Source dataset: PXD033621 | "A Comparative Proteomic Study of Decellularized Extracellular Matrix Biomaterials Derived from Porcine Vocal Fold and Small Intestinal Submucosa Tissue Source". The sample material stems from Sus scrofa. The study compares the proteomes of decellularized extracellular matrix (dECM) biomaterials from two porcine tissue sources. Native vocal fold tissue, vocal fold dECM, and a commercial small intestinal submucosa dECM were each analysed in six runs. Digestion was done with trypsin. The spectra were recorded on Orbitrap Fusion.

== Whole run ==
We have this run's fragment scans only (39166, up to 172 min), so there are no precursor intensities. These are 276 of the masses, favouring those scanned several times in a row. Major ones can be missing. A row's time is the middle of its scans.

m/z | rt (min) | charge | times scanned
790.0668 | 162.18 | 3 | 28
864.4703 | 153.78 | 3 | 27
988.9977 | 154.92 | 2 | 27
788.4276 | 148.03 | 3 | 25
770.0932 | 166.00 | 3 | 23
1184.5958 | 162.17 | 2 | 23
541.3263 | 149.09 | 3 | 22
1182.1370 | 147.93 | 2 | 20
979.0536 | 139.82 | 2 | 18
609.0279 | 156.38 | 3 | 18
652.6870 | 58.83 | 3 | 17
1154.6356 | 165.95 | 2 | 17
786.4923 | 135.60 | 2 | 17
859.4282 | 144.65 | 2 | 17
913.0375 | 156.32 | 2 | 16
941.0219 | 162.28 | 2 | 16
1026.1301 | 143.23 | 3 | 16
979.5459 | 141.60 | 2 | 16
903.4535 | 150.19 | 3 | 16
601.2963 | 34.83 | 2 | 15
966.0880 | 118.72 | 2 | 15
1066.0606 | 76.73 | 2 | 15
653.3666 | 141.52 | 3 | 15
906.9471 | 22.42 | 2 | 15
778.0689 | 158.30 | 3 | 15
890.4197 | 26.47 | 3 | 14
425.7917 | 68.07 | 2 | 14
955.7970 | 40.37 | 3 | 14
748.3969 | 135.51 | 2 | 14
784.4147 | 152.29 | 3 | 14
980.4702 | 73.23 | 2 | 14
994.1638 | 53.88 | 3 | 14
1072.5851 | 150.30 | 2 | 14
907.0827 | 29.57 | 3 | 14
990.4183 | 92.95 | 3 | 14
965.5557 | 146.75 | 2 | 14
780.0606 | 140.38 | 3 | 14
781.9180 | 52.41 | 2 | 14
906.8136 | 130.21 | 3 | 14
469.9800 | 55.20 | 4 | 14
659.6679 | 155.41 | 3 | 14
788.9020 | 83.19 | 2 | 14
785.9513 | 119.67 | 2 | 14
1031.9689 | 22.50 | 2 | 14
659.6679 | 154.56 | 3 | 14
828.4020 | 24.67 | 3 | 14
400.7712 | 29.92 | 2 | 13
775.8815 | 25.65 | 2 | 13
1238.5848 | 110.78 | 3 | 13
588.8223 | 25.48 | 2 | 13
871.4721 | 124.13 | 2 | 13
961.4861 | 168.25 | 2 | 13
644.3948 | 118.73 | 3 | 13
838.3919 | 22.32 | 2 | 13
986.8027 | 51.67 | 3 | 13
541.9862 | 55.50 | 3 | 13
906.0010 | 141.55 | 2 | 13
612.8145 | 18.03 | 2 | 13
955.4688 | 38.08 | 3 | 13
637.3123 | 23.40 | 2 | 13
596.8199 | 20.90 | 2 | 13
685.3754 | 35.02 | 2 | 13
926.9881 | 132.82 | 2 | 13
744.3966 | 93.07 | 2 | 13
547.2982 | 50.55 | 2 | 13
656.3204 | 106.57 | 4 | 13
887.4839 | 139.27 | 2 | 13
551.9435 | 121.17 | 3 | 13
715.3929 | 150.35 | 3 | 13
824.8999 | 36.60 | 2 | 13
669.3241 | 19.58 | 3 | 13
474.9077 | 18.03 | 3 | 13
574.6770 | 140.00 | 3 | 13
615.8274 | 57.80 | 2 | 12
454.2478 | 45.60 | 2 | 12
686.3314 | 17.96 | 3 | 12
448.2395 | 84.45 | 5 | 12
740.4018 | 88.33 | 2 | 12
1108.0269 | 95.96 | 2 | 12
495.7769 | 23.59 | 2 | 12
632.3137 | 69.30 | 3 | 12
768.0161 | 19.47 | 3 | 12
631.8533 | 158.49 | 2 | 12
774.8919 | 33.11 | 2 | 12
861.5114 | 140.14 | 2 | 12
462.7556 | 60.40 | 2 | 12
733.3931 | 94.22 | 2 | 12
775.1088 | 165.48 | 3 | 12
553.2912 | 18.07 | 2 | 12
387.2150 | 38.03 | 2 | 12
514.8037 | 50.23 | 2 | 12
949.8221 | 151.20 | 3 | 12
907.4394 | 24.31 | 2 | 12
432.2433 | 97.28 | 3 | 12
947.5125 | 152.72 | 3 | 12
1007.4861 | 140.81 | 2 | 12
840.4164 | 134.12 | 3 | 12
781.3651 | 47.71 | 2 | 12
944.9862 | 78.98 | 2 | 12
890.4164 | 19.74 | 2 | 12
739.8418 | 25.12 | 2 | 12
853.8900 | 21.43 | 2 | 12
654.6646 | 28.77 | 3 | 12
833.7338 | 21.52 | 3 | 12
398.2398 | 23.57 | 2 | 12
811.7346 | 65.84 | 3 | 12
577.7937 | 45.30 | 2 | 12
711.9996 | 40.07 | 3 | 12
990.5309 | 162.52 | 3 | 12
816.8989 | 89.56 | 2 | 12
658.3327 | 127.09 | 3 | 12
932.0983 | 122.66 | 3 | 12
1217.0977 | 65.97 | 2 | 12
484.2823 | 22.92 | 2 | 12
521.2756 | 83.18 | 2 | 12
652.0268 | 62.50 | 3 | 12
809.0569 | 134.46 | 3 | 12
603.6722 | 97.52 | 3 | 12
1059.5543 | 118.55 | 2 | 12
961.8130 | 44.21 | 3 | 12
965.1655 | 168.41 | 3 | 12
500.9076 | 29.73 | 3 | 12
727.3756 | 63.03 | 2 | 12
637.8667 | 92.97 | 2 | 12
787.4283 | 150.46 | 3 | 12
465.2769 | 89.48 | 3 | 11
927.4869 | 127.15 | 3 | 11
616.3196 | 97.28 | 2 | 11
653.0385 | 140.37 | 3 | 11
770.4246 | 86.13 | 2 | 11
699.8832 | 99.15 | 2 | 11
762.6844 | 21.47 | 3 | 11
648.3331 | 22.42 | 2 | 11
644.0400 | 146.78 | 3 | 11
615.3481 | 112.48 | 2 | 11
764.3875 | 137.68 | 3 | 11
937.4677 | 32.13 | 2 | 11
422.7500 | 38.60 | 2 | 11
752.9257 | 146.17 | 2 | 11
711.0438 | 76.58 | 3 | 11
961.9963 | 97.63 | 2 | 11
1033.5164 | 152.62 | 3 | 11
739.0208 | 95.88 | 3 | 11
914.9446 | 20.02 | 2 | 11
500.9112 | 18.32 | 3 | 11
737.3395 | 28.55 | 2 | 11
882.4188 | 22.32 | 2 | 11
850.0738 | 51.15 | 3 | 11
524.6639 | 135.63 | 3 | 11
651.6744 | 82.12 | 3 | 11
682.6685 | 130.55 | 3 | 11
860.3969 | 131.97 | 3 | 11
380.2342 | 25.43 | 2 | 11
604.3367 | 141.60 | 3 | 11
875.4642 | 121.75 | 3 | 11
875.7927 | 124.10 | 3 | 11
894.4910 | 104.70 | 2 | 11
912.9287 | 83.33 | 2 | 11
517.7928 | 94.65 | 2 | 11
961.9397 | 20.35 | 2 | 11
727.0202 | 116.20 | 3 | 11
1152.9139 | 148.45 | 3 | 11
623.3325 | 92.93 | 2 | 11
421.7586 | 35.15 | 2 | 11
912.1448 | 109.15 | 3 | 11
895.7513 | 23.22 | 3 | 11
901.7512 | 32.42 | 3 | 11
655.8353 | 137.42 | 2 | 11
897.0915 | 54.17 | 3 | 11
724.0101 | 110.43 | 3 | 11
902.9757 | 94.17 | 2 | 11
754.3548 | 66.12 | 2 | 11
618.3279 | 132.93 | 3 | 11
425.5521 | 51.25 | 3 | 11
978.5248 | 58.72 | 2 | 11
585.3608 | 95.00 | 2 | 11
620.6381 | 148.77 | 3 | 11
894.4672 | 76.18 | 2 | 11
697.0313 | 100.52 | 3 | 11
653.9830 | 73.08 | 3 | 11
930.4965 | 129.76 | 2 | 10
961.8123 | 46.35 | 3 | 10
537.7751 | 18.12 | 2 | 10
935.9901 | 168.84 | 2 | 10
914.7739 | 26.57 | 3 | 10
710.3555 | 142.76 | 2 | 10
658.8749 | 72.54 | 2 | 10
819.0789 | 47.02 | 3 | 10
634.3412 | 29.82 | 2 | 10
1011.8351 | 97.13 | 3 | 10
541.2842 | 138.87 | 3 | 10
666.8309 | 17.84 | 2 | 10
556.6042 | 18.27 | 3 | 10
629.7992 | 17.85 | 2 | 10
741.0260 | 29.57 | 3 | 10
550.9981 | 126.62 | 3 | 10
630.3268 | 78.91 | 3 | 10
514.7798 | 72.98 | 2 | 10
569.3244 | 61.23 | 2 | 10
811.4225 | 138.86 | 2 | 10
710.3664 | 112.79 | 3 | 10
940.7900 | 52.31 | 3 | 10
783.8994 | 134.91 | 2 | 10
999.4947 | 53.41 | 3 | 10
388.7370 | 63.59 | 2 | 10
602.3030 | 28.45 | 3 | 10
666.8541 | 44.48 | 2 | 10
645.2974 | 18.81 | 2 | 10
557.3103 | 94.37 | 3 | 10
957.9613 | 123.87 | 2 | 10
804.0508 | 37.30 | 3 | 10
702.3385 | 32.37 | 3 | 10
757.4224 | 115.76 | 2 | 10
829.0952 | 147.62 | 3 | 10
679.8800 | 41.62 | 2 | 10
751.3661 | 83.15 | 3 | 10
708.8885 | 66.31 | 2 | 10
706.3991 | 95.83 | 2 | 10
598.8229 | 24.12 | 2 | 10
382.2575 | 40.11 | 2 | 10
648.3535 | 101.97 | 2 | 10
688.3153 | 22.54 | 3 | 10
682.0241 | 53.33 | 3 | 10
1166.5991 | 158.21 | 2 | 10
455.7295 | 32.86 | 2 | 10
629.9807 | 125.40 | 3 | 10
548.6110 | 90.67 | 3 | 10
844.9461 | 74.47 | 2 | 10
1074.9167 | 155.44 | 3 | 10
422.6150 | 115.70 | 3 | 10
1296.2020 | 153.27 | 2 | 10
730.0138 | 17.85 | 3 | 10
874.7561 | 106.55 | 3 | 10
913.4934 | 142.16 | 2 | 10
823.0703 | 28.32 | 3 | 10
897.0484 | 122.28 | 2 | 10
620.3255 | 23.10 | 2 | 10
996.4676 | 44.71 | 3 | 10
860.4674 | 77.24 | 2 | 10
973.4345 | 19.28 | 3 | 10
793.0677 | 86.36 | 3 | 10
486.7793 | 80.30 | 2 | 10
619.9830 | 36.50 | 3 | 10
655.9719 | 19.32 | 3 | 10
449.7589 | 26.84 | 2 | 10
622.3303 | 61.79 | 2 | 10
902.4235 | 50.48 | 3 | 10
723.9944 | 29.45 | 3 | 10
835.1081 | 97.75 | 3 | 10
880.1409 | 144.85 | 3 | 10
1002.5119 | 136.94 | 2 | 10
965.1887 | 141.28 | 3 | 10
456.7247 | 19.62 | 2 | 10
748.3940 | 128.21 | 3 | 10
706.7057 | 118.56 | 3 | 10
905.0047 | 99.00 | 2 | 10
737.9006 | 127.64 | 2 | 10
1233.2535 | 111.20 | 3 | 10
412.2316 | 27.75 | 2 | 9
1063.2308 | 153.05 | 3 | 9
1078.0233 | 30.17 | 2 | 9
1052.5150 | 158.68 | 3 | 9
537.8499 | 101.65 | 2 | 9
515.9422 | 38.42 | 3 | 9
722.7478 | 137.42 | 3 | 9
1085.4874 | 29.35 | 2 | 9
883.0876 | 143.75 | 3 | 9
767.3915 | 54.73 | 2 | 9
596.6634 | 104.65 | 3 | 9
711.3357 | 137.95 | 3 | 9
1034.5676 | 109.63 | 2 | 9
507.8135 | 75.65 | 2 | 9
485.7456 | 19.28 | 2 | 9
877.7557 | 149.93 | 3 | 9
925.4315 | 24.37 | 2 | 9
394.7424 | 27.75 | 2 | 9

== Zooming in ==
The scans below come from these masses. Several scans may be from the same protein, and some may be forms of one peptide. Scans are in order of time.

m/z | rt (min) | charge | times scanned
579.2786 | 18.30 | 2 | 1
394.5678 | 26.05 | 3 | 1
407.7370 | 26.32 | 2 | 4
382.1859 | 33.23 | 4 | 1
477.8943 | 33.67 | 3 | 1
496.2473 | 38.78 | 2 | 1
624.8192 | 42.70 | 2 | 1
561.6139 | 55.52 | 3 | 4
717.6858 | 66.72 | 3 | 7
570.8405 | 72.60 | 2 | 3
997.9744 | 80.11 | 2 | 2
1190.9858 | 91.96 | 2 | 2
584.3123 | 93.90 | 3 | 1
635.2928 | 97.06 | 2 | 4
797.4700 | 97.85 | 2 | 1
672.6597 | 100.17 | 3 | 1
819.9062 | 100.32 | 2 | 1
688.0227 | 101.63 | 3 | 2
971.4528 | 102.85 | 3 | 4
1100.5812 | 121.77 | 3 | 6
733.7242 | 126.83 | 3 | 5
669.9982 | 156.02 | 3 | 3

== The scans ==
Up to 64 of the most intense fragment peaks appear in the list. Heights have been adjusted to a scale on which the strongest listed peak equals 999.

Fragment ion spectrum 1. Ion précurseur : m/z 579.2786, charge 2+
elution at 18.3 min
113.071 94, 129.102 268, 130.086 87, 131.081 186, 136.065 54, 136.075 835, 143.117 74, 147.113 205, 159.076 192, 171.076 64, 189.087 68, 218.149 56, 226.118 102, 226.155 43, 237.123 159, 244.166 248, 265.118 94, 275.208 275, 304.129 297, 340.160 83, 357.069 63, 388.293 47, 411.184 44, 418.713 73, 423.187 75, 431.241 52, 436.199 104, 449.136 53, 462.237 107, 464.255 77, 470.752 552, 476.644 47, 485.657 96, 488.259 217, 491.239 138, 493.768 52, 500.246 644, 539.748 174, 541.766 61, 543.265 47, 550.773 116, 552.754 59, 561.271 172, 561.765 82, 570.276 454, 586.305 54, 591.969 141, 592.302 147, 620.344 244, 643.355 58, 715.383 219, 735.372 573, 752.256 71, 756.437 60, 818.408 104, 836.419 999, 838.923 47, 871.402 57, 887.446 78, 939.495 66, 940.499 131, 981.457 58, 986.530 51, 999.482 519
Annotated peaks: 129.10 y1-H2O, 130.09 y1-NH3, 131.08 a2, 136.08 imm(Y), 147.11 y1, 159.08 b2, 237.12 int TY-CO, 265.12 int TY, 275.21 y2, 304.13 b3-H2O, 388.29 y3, 418.71 y7 2+, 423.19 b4, 449.14 int TDC(cm)A, 491.24 y8-H2O 2+, 500.25 y8 2+, 541.77 y9-H2O 2+, 550.77 y9 2+, 570.28 precursor-H2O 2+, 620.34 y5, 735.37 y6, 752.26 b7-H2O, 818.41 y7-H2O, 836.42 y7, 999.48 y8
Peptide candidates:
- GTYTDC(cm)AIKK (high)
Source protein: Collagen alpha-1(VI) chain (A0A480QX91)

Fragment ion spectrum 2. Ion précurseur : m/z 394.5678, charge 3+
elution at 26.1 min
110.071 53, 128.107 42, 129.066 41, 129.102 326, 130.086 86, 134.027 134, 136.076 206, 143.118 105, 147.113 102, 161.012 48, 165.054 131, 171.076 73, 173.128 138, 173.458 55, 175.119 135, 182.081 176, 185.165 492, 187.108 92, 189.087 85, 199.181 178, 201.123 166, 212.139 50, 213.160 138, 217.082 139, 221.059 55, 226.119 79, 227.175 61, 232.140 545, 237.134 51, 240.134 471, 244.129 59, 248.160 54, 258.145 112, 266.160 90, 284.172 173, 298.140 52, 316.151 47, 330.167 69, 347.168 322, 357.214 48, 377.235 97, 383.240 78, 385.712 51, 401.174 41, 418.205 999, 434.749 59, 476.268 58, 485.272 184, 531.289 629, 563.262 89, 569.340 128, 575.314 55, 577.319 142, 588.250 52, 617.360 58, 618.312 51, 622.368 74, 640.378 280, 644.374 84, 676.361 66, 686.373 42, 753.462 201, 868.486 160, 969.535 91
Annotated peaks: 110.07 imm(H), 129.10 y1-H2O, 130.09 y1-NH3, 147.11 y1, 185.17 a2, 213.16 b2, 357.21 y6-H2O 2+, 434.75 y7 2+, 476.27 y8-H2O 2+, 485.27 y8 2+, 868.49 y7, 969.54 y8
Peptide candidates:
- IVTHKDDLIK (fairly high)
Source protein: Vacuolar protein sorting-associated protein 37A isoform 1 (A0A480U8C9)

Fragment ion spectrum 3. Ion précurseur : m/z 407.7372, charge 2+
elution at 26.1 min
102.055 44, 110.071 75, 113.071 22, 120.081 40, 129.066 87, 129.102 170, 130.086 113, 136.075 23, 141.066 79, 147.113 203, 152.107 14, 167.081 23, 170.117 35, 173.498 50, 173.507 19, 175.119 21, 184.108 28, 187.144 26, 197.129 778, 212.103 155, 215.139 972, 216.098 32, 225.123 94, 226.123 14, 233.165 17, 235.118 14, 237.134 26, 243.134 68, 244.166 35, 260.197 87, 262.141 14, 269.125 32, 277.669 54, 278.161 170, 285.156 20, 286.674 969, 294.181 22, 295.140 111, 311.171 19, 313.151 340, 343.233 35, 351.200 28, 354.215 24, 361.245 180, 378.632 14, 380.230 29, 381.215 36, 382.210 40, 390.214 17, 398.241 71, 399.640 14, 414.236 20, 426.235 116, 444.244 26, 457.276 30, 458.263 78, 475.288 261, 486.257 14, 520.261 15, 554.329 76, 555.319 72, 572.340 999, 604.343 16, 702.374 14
Annotated peaks: 102.06 a1, 129.10 y1-H2O, 130.09 y1-NH3, 147.11 y1, 184.11 int PN-CO, 212.10 int PN, 215.14 a2, 216.10 int NT, 225.12 b2-H2O, 243.13 b2, 260.20 y2, 277.67 y5-H2O 2+, 278.16 y5-NH3 2+, 286.67 y5 2+, 295.14 int PNT-H2O, 313.15 int PNT, 343.23 y3-H2O, 361.25 y3, 426.24 int LPNT, 457.28 y4-H2O, 458.26 y4-NH3, 475.29 y4, 554.33 y5-H2O, 555.32 y5-NH3, 572.34 y5
Peptide candidates:
- ELPNTLK (fairly high)
Source protein: Protein S100-A12 (S100A12, P80310)

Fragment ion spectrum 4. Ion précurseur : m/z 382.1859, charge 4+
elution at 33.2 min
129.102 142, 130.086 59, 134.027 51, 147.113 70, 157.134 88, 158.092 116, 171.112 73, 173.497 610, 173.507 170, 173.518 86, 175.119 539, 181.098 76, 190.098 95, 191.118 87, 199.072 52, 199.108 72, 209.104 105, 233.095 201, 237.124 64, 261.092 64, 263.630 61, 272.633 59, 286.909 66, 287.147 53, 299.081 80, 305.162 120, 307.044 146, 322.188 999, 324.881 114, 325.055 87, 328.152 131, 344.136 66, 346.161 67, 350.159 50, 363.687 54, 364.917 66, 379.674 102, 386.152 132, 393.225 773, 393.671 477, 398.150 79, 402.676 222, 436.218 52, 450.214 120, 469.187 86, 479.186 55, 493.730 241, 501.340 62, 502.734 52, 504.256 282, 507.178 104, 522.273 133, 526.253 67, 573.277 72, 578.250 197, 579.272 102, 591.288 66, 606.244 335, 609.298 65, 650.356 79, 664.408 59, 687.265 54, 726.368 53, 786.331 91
Annotated peaks: 158.09 y1-NH3, 171.11 int PT-CO, 175.12 y1, 181.10 int PT-H2O, 199.11 int PT, 209.10 int HA, 233.10 a2, 261.09 b2, 299.08 int C(cm)H, 305.16 y2-NH3, 322.19 y2, 346.16 int HAH, 393.23 y3, 393.67 b7-H2O 2+, 398.15 b3, 402.68 b7 2+, 450.21 b8-H2O 2+, 469.19 b4, 493.73 b9-H2O 2+, 502.73 b9 2+, 504.26 y4-H2O, 507.18 int C(cm)HAH, 578.25 a5, 591.29 y5-H2O, 606.24 b5, 609.30 y5, 786.33 b7-H2O
Peptide candidates:
- VC(cm)HAHPTLSEAFR (high)
Source protein: Dihydrolipoyl dehydrogenase, mitochondrial (DLD, P09623)

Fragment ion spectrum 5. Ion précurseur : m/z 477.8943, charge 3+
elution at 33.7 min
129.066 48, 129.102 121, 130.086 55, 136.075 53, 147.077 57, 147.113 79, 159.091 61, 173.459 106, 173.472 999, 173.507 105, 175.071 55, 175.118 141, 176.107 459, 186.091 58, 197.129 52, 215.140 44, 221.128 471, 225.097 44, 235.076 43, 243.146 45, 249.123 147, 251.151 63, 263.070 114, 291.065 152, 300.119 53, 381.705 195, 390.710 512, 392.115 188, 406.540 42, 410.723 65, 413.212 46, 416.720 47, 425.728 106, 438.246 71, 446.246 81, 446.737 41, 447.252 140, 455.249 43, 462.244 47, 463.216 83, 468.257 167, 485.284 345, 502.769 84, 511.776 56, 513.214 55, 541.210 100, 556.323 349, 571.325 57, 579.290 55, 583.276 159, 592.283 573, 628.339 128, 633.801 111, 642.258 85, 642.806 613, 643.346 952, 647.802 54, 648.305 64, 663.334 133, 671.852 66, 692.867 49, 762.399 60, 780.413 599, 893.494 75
Annotated peaks: 175.12 y1, 221.13 a2, 225.10 int HS, 235.08 int TC(cm)-CO, 243.15 y4 2+, 249.12 b2, 251.15 int IH, 263.07 int TC(cm), 291.07 int C(cm)E, 381.71 y7-H2O 2+, 390.71 y7 2+, 392.12 int TC(cm)E, 438.25 y8-H2O 2+, 447.25 y8 2+, 468.26 y4-NH3, 485.28 y4, 502.77 y9-H2O 2+, 511.78 y9 2+, 541.21 int C(cm)EIH, 556.32 y5, 583.28 y10-H2O 2+, 592.28 y10 2+, 633.80 y11-H2O 2+, 642.81 y11 2+, 643.35 y6, 762.40 y7-H2O, 780.41 y7, 893.49 y8
Peptide candidates:
- FTC(cm)EIHSAPNVR (high)
Source protein: Titin (A0A8D0ULV1)

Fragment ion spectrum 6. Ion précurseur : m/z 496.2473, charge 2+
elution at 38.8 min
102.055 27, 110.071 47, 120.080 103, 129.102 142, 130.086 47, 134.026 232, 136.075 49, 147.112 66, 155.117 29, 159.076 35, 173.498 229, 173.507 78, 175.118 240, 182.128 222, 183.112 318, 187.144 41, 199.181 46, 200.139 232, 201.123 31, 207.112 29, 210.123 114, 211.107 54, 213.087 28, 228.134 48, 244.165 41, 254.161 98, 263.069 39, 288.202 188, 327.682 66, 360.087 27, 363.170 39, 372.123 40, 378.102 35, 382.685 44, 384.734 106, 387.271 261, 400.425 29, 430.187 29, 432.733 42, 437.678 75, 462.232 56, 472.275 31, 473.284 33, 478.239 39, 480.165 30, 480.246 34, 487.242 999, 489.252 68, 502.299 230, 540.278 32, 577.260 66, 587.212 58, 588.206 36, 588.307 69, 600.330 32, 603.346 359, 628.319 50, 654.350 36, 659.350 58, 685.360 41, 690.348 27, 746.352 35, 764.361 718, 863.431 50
Annotated peaks: 175.12 y1, 200.14 a2, 210.12 b2-H2O, 211.11 b2-NH3, 228.13 b2, 263.07 int C(cm)T, 288.20 y2, 372.12 b3-NH3, 382.69 y6 2+, 387.27 y3, 487.24 precursor-H2O 2+, 502.30 y4, 587.21 b5-H2O, 603.35 y5, 746.35 y6-H2O, 764.36 y6, 863.43 y7
Peptide candidates:
- QVC(cm)TDVLR (high)
Source protein: Collagen alpha-1(XXI) chain (COL21A1, A0A5G2RDN7)

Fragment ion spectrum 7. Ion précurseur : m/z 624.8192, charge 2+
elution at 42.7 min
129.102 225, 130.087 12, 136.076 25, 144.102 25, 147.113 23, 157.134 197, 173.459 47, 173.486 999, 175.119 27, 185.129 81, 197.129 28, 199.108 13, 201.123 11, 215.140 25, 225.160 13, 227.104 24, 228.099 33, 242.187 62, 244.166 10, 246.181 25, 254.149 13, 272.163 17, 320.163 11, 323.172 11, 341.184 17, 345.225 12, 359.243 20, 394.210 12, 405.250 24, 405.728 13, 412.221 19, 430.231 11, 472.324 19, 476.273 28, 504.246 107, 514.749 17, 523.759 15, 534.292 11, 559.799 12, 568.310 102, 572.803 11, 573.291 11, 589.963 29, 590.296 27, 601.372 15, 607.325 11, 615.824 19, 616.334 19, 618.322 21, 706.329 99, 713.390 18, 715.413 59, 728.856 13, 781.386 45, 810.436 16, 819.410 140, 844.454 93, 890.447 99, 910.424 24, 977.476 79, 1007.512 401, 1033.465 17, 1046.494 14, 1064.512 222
Annotated peaks: 129.10 y1-H2O, 130.09 y1-NH3, 147.11 y1, 157.13 a2, 185.13 b2, 244.17 a3, 246.18 y2, 254.15 b3-H2O, 272.16 b3, 341.18 b4-H2O, 412.22 b5-H2O, 430.23 b5, 476.27 y4, 523.76 y10-H2O 2+, 573.29 y5-H2O, 706.33 y6, 819.41 y7, 890.45 y8, 977.48 y9, 1046.49 y10-H2O, 1064.51 y10
Peptide candidates:
- ALSSALDDTEVK (high)
Source protein: Vesicle-associated membrane protein-associated protein B (VAPB, A5GFS8)
Probable co-eluting peptide: LKYENELALR [z=2] - 175.12 y1, 242.19 b2, 359.24 y3, 405.25 b3, 472.32 y4, 534.29 b4, 601.37 y5, 715.41 y6, 844.45 y7, 1007.51 y8

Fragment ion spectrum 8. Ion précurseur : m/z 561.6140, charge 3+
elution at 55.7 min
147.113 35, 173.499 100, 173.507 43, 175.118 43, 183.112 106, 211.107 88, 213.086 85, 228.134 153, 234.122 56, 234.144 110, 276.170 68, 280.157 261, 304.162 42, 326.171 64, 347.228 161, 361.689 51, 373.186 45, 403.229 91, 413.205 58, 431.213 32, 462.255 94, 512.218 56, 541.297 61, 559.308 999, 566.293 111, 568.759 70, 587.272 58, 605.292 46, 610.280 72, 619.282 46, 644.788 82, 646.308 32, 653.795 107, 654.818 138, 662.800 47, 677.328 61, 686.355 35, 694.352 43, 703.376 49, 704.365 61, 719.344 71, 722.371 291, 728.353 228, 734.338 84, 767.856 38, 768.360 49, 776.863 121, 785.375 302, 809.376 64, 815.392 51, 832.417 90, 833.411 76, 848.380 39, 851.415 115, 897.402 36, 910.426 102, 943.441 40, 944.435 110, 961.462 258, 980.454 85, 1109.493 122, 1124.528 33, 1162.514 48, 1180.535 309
Annotated peaks: 147.11 y1, 211.11 b2-NH3, 213.09 int PD, 228.13 b2, 234.14 y2, 276.17 int FK, 280.16 y5 2+, 326.17 int PDL, 347.23 y3, 361.69 y6 2+, 413.21 int PDLS, 462.26 y4, 541.30 y5-H2O, 559.31 y5, 646.31 y11-NH3 2+, 654.82 y11 2+, 686.36 b6-NH3, 703.38 b6, 704.37 y6-H2O, 719.34 y12-H2O 2+, 722.37 y6, 728.35 y12 2+, 776.86 y13-NH3 2+, 785.38 y13 2+, 815.39 b7-NH3, 832.42 b7, 833.41 y7-H2O, 851.42 y7, 944.44 b8-NH3, 961.46 b8, 980.45 y8, 1109.49 y9, 1124.53 b9, 1162.51 y10-H2O, 1180.54 y10
Peptide candidates:
- LNFKAEEEYPDLSK (high)
Source protein: Creatine kinase M-type (CKM, Q5XLD3)

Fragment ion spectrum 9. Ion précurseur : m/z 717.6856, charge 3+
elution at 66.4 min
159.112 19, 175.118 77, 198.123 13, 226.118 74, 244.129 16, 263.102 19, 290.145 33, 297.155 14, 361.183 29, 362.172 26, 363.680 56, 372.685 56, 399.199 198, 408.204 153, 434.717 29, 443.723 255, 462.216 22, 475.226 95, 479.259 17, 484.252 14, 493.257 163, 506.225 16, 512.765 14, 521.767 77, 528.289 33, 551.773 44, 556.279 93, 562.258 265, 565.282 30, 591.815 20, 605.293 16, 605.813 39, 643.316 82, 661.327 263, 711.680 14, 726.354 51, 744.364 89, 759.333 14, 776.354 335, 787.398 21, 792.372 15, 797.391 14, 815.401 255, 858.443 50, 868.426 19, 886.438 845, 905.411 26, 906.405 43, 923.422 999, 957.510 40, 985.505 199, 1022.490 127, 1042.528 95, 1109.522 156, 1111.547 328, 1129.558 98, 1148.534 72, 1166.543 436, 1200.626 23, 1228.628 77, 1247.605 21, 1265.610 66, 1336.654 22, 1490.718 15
Annotated peaks: 175.12 y1, 226.12 int TAA-H2O, 244.13 int TAA, 263.10 int FD, 290.15 y2, 361.18 y3, 362.17 int VFD, 363.68 b8-H2O 2+, 372.69 b8 2+, 399.20 b9-H2O 2+, 408.20 b9 2+, 434.72 b10-H2O 2+, 443.72 b10 2+, 462.22 y8 2+, 475.23 y4, 484.25 b11-H2O 2+, 493.26 b11 2+, 512.77 b12-H2O 2+, 521.77 b12 2+, 528.29 b6, 556.28 b13-H2O 2+, 562.26 y5, 565.28 b13 2+, 605.81 b14-H2O 2+, 643.32 b7, 661.33 y6, 711.68 precursor-H2O 3+, 726.35 b8-H2O, 744.36 b8, 759.33 y7-NH3, 776.35 y7, 797.39 b9-H2O, 815.40 b9, 858.44 a10, 868.43 b10-H2O, 886.44 b10, 905.41 y8-H2O, 923.42 y8, 957.51 a11, 985.51 b11, 1022.49 y9, 1042.53 b12, 1109.52 y10, 1111.55 b13-H2O, 1129.56 b13, 1148.53 y11-H2O, 1166.54 y11, 1200.63 a14, 1228.63 b14, 1247.61 y12-H2O, 1265.61 y12, 1336.65 y13, 1490.72 b16
Peptide candidates:
- RGTGGVDTAAVGSVFDVSNADR (high)
Source protein: Creatine kinase M-type (CKM, Q5XLD3)

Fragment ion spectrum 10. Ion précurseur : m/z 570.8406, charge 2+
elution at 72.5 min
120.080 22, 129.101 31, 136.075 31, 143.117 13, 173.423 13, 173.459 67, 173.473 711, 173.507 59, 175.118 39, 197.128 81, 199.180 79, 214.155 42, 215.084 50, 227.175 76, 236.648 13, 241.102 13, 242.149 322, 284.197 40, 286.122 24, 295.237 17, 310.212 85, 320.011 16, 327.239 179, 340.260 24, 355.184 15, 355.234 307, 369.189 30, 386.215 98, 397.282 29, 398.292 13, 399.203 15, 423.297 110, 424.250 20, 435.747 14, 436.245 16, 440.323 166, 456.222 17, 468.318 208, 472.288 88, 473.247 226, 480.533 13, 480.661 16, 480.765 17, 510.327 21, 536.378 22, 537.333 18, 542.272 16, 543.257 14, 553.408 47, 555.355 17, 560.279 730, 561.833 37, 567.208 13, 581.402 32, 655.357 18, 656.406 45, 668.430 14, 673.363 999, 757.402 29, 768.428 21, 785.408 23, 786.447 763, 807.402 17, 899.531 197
Annotated peaks: 175.12 y1, 199.18 int LL-CO, 214.16 a3, 227.18 int LL, 242.15 b3, 284.20 int GLL, 327.24 a4, 340.26 int LLL, 355.23 b4, 369.19 y3-NH3, 386.22 y3, 397.28 int GLLL, 440.32 a5, 456.22 y4-NH3, 468.32 b5, 473.25 y4, 542.27 y5-H2O, 543.26 y5-NH3, 553.41 a6, 560.28 y5, 561.83 precursor-H2O 2+, 581.40 b6, 655.36 y6-H2O, 668.43 b7, 673.36 y6, 786.45 y7, 899.53 y8
Peptide candidates:
- AGLLLLSSPNR (high)
Source protein: Inter-alpha-trypsin inhibitor heavy chain H4 (ITIH4, P79263)

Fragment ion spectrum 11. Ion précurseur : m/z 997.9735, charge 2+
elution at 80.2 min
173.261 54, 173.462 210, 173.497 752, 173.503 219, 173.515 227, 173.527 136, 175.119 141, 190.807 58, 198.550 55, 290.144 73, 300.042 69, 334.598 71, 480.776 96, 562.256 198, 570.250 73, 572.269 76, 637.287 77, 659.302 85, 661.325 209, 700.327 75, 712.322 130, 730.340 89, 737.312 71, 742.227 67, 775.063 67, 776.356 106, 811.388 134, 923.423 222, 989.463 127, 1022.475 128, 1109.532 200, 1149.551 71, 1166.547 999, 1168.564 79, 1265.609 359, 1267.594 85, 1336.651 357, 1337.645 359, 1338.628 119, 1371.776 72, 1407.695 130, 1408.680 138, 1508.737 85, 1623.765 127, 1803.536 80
Against scan 9, the neutral mass is about 156.10 Da lighter. Shared peaks include that scan's y6, y7, y8, y9, y10, y11, y12 and y13. Moved by the same mass: scan 9's b9 to 659.30 (b8 here), b10 to 730.34 (b9 here).
Annotated peaks: 175.12 y1, 290.14 y2, 562.26 y5, 570.25 b7-H2O, 659.30 b8, 661.33 y6, 712.32 b9-H2O, 730.34 b9, 776.36 y7, 811.39 b10-H2O, 923.42 y8, 989.46 precursor-NH3 2+, 1022.48 y9, 1109.53 y10, 1166.55 y11, 1265.61 y12, 1336.65 y13, 1337.65 y13 13C, 1407.70 y14, 1508.74 y15, 1623.77 y16
Peptide candidates:
- GTGGVDTAAVGSVFDVSNADR (high)
Source protein: Creatine kinase M-type (CKM, Q5XLD3)

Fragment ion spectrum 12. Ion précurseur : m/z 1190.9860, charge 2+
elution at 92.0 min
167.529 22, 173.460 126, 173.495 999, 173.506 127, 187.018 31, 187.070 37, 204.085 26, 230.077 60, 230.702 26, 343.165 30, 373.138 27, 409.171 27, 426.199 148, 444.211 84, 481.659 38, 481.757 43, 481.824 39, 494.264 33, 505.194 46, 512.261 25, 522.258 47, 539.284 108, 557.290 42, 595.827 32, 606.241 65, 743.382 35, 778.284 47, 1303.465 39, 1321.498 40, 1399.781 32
Annotated peaks: 230.08 b2, 343.17 b3, 373.14 int GEGE, 426.20 b4-H2O, 444.21 b4, 505.19 y5, 539.28 b5-H2O, 557.29 b5, 606.24 y6, 743.38 b6, 778.28 y8, 1303.47 y13-H2O, 1321.50 y13
Peptide candidates:
- DNLTLWTSENQGDEGDTGEGEN (fairly high)
Source protein: 14-3-3 protein beta/alpha (A0A480LG53)

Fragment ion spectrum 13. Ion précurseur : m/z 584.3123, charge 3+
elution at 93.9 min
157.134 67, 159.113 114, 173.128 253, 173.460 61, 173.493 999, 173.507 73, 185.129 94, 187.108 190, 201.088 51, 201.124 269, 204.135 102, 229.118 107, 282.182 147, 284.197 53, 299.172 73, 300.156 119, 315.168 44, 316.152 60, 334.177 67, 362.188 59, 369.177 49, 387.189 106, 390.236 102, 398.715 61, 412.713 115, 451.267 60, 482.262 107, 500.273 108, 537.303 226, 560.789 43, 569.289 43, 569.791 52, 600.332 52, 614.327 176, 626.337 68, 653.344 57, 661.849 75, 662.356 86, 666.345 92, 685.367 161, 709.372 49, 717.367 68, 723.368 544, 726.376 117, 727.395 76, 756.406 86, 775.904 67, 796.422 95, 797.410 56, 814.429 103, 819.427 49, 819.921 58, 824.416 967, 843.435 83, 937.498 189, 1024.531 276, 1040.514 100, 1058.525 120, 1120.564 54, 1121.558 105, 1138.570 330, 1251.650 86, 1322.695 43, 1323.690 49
Annotated peaks: 157.13 int AL-CO, 173.13 a2, 185.13 int AL, 187.11 y2-NH3, 201.09 int EA, 201.12 b2, 204.14 y2, 229.12 int VE, 282.18 b3-H2O, 299.17 int ALN, 300.16 int VEA, 315.17 int LNS, 316.15 int SVE, 334.18 int FK(cm), 362.19 y6 2+, 387.19 int SVEA, 390.24 y3, 412.71 y7 2+, 482.26 b5-H2O, 500.27 b5, 537.30 y4, 560.79 y10-H2O 2+, 569.79 y10 2+, 626.34 y11 2+, 653.34 y12-NH3 2+, 661.85 y12 2+, 662.36 y12 2+ 13C, 666.35 y5, 717.37 y13-H2O 2+, 723.37 y6, 726.38 y13 2+, 727.40 b7, 775.90 y14 2+, 796.42 b8-H2O, 797.41 b8-NH3, 814.43 b8, 819.43 y15 2+, 824.42 y7, 937.50 y8, 1024.53 y9, 1120.56 y10-H2O, 1121.56 y10-NH3, 1138.57 y10, 1251.65 y11, 1322.70 y12, 1323.69 y12 13C
Peptide candidates:
- LSVEALNSLTGEFK(cm)GK (medium)
Source protein: Creatine kinase M-type (CKM, Q5XLD3), if the peptide is right

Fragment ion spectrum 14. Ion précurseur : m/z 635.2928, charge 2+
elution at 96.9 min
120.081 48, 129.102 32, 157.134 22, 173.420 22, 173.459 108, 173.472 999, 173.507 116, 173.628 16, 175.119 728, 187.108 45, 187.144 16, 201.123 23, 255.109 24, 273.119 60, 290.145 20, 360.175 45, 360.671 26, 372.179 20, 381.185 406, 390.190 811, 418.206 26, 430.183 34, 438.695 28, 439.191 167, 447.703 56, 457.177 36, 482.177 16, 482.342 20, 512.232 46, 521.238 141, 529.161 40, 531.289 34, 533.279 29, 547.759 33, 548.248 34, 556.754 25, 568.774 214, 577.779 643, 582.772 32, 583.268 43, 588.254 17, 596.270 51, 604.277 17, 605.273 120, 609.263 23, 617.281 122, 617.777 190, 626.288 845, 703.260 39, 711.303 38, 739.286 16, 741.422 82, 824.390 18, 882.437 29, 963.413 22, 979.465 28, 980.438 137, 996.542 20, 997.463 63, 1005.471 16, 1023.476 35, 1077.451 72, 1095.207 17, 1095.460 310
Annotated peaks: no assignments
Peptide candidates: unknown

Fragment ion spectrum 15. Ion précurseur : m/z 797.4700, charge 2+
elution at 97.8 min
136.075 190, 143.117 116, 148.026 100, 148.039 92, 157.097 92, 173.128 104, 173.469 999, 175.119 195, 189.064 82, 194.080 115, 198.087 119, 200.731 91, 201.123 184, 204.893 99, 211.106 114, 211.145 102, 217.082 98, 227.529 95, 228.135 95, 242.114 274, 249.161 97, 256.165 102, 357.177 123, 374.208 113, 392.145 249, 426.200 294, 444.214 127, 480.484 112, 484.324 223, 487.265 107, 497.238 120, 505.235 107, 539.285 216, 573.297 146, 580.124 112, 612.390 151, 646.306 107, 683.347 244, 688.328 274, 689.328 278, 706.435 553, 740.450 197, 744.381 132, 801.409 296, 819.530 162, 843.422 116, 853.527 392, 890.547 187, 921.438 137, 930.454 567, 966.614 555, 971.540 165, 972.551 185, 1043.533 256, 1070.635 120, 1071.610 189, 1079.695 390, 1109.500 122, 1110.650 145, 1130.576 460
Annotated peaks: 175.12 y1, 484.32 y4, 497.24 b5-H2O, 612.39 y5, 740.45 y6, 853.53 y7, 966.61 y8, 1079.70 y9
Peptide candidates:
- EGTNLLLLQQPLVR (high)
Source protein: Alpha-2-macroglobulin like 1 (A2ML1, A0A4X1TXL2)

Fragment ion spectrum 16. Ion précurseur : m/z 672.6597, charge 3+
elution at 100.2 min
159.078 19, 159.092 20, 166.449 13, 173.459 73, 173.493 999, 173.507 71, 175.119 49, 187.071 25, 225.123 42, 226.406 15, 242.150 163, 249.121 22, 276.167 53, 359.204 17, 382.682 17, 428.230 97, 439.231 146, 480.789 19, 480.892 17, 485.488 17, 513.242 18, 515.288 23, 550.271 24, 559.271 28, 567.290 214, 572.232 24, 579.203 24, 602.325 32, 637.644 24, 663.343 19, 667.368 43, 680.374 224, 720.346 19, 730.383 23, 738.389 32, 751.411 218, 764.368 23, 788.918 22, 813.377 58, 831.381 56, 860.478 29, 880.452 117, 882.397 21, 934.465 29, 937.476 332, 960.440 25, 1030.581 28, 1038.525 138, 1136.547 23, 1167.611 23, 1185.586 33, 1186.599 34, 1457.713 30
Annotated peaks: 159.08 int GT, 159.09 imm(W), 175.12 y1, 187.07 int GE, 225.12 b2-NH3, 242.15 b2, 276.17 y2, 428.23 b3, 439.23 y3, 559.27 b4, 567.29 y4, 663.34 y5-NH3, 680.37 y5, 720.35 y14-H2O 2+, 751.41 y6, 813.38 b8-H2O, 831.38 b8, 880.45 y7, 937.48 y8, 960.44 b9-H2O, 1038.53 y9, 1185.59 y10, 1186.60 y10 13C, 1457.71 y14
Peptide candidates:
- LQWMGGGTFTGEALQYTR (high)
Source protein: Collagen alpha-1(VI) chain (A0A480QX91)

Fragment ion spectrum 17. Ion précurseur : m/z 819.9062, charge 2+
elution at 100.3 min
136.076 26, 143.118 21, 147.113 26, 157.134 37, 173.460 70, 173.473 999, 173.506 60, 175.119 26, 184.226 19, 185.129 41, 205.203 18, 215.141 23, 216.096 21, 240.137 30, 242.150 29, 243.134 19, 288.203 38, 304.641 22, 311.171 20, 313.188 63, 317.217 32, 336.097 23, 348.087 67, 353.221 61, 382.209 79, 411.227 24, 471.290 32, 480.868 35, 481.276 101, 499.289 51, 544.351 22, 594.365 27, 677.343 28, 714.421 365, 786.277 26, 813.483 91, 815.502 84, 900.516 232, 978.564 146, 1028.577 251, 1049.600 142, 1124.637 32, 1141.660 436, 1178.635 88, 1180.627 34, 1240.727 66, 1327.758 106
Annotated peaks: 136.08 imm(Y), 147.11 y1, 317.22 y3, 348.09 b3, 481.28 y9-NH3 2+, 544.35 y5, 815.50 y8, 978.56 y9, 1049.60 y10, 1178.64 y11
Peptide candidates:
- EGC(cm)LEAYTGIVQGLK (high)
Source protein: Importin subunit beta-1 (A0A4X1UNJ1)
Probable co-eluting peptide: ALQSVLQSVPLSELR [z=2] - 175.12 y1, 185.13 b2, 288.20 y2, 313.19 b3, 499.29 b5, 714.42 y6, 813.48 y7, 900.52 y8, 1028.58 y9, 1141.66 y10, 1240.73 y11, 1327.76 y12

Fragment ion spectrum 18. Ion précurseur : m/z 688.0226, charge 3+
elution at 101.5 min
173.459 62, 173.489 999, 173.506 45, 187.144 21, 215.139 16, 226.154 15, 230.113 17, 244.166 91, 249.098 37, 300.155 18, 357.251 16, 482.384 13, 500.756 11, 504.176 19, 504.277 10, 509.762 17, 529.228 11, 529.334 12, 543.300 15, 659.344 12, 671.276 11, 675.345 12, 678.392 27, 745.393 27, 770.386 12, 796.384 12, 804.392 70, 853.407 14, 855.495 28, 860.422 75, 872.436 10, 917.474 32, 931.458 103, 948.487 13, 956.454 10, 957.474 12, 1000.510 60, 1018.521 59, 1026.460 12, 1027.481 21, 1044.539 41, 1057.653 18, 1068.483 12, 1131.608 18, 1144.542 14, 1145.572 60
Annotated peaks: 226.15 y2-H2O, 244.17 y2, 300.16 int LAD, 357.25 y3, 500.76 b9-H2O 2+, 504.18 int DC(cm)NL, 504.28 b4, 509.76 b9 2+, 543.30 b5-H2O, 659.34 b12 2+, 675.35 b6, 745.39 y6, 804.39 b7, 853.41 b15 2+, 860.42 y7, 917.47 b8, 931.46 y8, 1000.51 b9-H2O, 1018.52 b9, 1044.54 y9, 1131.61 b10, 1145.57 y10
Peptide candidates:
- KFLDGNELTLADC(cm)NLLPK (high)
Source protein: Chloride intracellular channel protein (A0A8D0QEQ3)

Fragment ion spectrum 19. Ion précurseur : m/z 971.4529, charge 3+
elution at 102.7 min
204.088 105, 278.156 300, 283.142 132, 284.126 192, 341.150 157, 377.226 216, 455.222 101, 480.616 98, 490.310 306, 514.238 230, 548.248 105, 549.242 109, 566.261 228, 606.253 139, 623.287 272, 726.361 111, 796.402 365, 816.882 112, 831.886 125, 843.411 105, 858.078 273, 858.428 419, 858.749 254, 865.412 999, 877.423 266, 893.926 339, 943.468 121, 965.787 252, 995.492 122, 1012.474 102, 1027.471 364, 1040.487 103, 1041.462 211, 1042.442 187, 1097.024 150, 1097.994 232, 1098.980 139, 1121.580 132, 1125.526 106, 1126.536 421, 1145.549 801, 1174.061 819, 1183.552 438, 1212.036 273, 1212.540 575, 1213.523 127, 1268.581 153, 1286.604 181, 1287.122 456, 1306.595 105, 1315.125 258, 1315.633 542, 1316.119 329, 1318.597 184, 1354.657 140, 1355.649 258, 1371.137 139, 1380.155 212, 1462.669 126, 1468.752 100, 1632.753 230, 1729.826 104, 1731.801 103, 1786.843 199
Annotated peaks: 278.16 y2, 283.14 int GPQ, 284.13 b3, 341.15 b4, 377.23 y3, 490.31 y4, 514.24 b11 2+, 548.25 b6-H2O, 549.24 b6-NH3, 566.26 b6, 606.25 b7-NH3, 623.29 b7, 816.88 y14 2+, 831.89 b18 2+, 865.41 y15 2+, 893.93 y16 2+, 943.47 y17 2+, 965.79 precursor-NH3 3+, 1027.47 b11, 1040.49 y19 2+, 1097.02 y20 2+, 1097.99 b22 2+, 1121.58 y9, 1126.54 b12, 1145.55 y21 2+, 1174.06 y22 2+, 1183.55 b13, 1212.04 b24 2+, 1212.54 b24 2+ 13C, 1268.58 b25 2+, 1286.60 y24 2+, 1306.60 y25-NH3 2+, 1315.13 y25 2+, 1315.63 y25 2+ 13C, 1371.14 y26-NH3 2+, 1632.75 y14, 1729.83 y15, 1786.84 y16
Peptide candidates:
- GPEGPQGPP(ox)GHVGPP(ox)GPDEC(cm)EILDIVMK (medium)
Source protein: Collagen alpha-1(VI) chain (A0A480QX91), if the peptide is right

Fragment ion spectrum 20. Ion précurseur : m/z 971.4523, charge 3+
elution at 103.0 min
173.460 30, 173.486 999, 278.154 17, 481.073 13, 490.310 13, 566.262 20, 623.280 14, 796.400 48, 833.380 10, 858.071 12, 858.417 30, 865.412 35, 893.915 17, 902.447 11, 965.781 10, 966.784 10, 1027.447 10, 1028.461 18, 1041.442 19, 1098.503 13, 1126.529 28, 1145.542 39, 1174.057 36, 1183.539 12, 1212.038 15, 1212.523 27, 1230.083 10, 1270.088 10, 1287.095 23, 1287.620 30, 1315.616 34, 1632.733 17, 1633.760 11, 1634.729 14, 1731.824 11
Annotated peaks: 278.15 y2, 490.31 y4, 566.26 b6, 623.28 b7, 833.38 b9, 865.41 y15 2+, 893.92 y16 2+, 965.78 precursor-NH3 3+, 1027.45 b11, 1041.44 b21 2+, 1126.53 b12, 1145.54 y21 2+, 1174.06 y22 2+, 1183.54 b13, 1212.04 b24 2+, 1632.73 y14
Peptide candidates:
- GPEGPQGPP(ox)GHVGPP(ox)GPDEC(cm)EILDIVMK (very low)
Source protein: Collagen alpha-1(VI) chain (A0A480QX91), if the peptide is right

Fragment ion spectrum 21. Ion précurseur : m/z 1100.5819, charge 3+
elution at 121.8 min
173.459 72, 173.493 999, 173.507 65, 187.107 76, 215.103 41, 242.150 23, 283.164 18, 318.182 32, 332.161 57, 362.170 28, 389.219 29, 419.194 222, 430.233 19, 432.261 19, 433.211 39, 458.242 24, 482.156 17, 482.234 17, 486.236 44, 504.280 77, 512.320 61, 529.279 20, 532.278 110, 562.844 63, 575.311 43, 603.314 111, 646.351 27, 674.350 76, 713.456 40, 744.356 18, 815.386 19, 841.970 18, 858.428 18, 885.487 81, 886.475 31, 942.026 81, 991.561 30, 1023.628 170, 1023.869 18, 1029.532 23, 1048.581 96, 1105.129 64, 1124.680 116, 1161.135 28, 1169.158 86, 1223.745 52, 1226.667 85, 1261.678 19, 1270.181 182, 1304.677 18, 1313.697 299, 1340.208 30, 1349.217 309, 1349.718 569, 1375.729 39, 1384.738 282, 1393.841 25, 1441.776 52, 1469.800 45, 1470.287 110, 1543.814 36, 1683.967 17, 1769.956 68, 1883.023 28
Annotated peaks: 187.11 a2, 215.10 b2, 242.15 int QL, 318.18 int FGL, 362.17 b3, 389.22 int FGLA, 419.19 b4, 504.28 a5, 512.32 y10 2+, 532.28 b5, 562.84 y11 2+, 603.31 b6, 674.35 b7, 713.46 y7, 841.97 y16 2+, 885.49 y17 2+, 942.03 y18 2+, 991.56 y19 2+, 1023.63 y10, 1048.58 y20 2+, 1105.13 y21 2+, 1124.68 y11, 1169.16 y22 2+, 1223.75 y12, 1226.67 y23 2+, 1261.68 y24-NH3 2+, 1270.18 y24 2+, 1313.70 y25 2+, 1340.21 y26-H2O 2+, 1349.22 y26 2+, 1349.72 y26 2+ 13C, 1375.73 y27-H2O 2+, 1384.74 y27 2+, 1393.84 y14, 1469.80 y29 2+, 1769.96 y17
Peptide candidates:
- DVFGLAASSDQLNVISC(cm)QGLVTPGRPGISLVK (high)
Source protein: Collagen alpha-1(VI) chain (A0A480QX91)

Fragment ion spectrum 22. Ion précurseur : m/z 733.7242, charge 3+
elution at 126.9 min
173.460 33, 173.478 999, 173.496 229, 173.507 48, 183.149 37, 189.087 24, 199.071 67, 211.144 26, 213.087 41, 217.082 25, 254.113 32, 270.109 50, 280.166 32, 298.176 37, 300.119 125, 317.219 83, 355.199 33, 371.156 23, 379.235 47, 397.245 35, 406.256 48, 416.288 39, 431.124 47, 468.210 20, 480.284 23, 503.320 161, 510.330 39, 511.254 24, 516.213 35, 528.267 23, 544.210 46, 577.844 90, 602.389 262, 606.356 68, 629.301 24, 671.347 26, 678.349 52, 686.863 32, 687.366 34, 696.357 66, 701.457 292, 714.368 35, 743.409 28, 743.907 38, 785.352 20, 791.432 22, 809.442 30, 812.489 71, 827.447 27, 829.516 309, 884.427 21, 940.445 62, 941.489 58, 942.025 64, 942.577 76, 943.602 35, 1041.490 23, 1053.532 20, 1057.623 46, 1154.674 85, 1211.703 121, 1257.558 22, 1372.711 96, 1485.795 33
Annotated peaks: 183.15 int PL-CO, 189.09 a2, 199.07 b2-H2O, 211.14 int PL, 213.09 int PD, 217.08 b2, 270.11 int GPD, 280.17 int PLS-H2O, 298.18 int PLS, 300.12 b3-H2O, 317.22 y3, 397.25 int PLSV, 406.26 y8-H2O 2+, 416.29 y4, 431.12 int C(cm)GPD, 503.32 y5, 510.33 int PLSVL, 528.27 b5, 577.84 y11 2+, 602.39 y6, 606.36 y12 2+, 671.35 int PLSVLC(cm), 678.35 y13-NH3 2+, 686.86 y13 2+, 687.37 y13 2+ 13C, 696.36 b7-H2O, 701.46 y7, 714.37 b7, 743.41 y14 2+, 743.91 y14 2+ 13C, 809.44 b8-H2O, 812.49 y8-NH3, 827.45 b8, 829.52 y8, 1057.62 y10, 1154.67 y11, 1211.70 y12, 1257.56 b12, 1372.71 y13, 1485.80 y14
Peptide candidates:
- DTTPLSVLC(cm)GPDIQVVSVGIK (high)
Source protein: Collagen alpha-1(VI) chain (A0A480QX91)

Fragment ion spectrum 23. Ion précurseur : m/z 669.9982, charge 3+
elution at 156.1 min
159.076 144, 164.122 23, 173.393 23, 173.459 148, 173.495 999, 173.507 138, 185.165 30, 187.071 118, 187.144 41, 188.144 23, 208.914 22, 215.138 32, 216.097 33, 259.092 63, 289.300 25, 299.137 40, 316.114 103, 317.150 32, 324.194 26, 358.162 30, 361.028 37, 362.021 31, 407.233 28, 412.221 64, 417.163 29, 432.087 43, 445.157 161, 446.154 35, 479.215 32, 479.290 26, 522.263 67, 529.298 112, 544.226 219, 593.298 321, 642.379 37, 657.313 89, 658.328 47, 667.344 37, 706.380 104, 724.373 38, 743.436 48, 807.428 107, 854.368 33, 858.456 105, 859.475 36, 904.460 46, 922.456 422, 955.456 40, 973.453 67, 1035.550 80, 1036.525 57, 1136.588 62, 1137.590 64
Annotated peaks: 159.08 a2, 187.07 b2, 187.14 int TI-CO, 215.14 int TI, 216.10 int SQ, 259.09 int EE, 316.11 b3, 358.16 int EEV, 407.23 y3, 417.16 a4, 445.16 b4, 522.26 y4, 529.30 y5-CH4SO, 544.23 b5, 593.30 y5, 642.38 y6-CH4SO, 657.31 b6, 667.34 y12-H2O 2+, 706.38 y6, 724.37 y13-NH3 2+, 743.44 y7-CH4SO, 807.43 y7, 858.46 y8-CH4SO, 922.46 y8, 973.45 b9, 1035.55 y9, 1136.59 y10, 1137.59 y10 13C
Peptide candidates:
- DAEEVISQTIDTIADM(ox)IK (high)
Source protein: a variant or close relative of Collagen alpha-1(VI) chain (A0A480QX91)

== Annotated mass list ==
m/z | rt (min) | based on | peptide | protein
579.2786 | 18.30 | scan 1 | GTYTDC(cm)AIKK | Collagen alpha-1(VI) chain (A0A480QX91)
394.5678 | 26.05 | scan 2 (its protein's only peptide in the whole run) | IVTHKDDLIK | Vacuolar protein sorting-associated protein 37A isoform 1 (A0A480U8C9) (rests on one peptide)
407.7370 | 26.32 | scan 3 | ELPNTLK | S100A12
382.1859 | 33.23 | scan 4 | VC(cm)HAHPTLSEAFR | DLD
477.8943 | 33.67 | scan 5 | FTC(cm)EIHSAPNVR | Titin (A0A8D0ULV1)
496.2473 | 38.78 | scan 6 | QVC(cm)TDVLR | COL21A1
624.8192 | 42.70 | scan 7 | ALSSALDDTEVK | VAPB
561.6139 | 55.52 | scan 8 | LNFKAEEEYPDLSK | CKM
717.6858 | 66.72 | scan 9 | RGTGGVDTAAVGSVFDVSNADR | CKM
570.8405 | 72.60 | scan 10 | AGLLLLSSPNR | ITIH4
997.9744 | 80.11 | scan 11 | GTGGVDTAAVGSVFDVSNADR | CKM
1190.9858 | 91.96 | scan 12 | DNLTLWTSENQGDEGDTGEGEN | 14-3-3 protein beta/alpha (A0A480LG53)
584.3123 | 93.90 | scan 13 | LSVEALNSLTGEFK(cm)GK (uncertain) | CKM, if the peptide is right
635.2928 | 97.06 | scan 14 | no label | -
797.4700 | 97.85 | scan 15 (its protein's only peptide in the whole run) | EGTNLLLLQQPLVR | A2ML1 (rests on one peptide)
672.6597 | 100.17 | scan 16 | LQWMGGGTFTGEALQYTR | Collagen alpha-1(VI) chain (A0A480QX91)
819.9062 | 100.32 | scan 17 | EGC(cm)LEAYTGIVQGLK | Importin subunit beta-1 (A0A4X1UNJ1)
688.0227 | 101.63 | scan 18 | KFLDGNELTLADC(cm)NLLPK | Chloride intracellular channel protein (A0A8D0QEQ3)
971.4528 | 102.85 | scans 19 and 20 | GPEGPQGPP(ox)GHVGPP(ox)GPDEC(cm)EILDIVMK (uncertain) | Collagen alpha-1(VI) chain (A0A480QX91), if the peptide is right
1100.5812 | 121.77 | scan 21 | DVFGLAASSDQLNVISC(cm)QGLVTPGRPGISLVK | Collagen alpha-1(VI) chain (A0A480QX91)
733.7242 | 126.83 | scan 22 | DTTPLSVLC(cm)GPDIQVVSVGIK | Collagen alpha-1(VI) chain (A0A480QX91)
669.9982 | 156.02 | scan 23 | DAEEVISQTIDTIADM(ox)IK | a variant or close relative of Collagen alpha-1(VI) chain (A0A480QX91)

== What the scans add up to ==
- Scans 1, 16, 21, 22 and 23: 5 peptides of Collagen alpha-1(VI) chain (A0A480QX91) or of its close relatives. Scans 19 and 20 may belong here too.
- Scans 8, 9 and 11: 3 peptides of Creatine kinase M-type (CKM, Q5XLD3). These scans cover residues 12-25 and 320-341 of its 381 residues. Scan 13 may belong here too.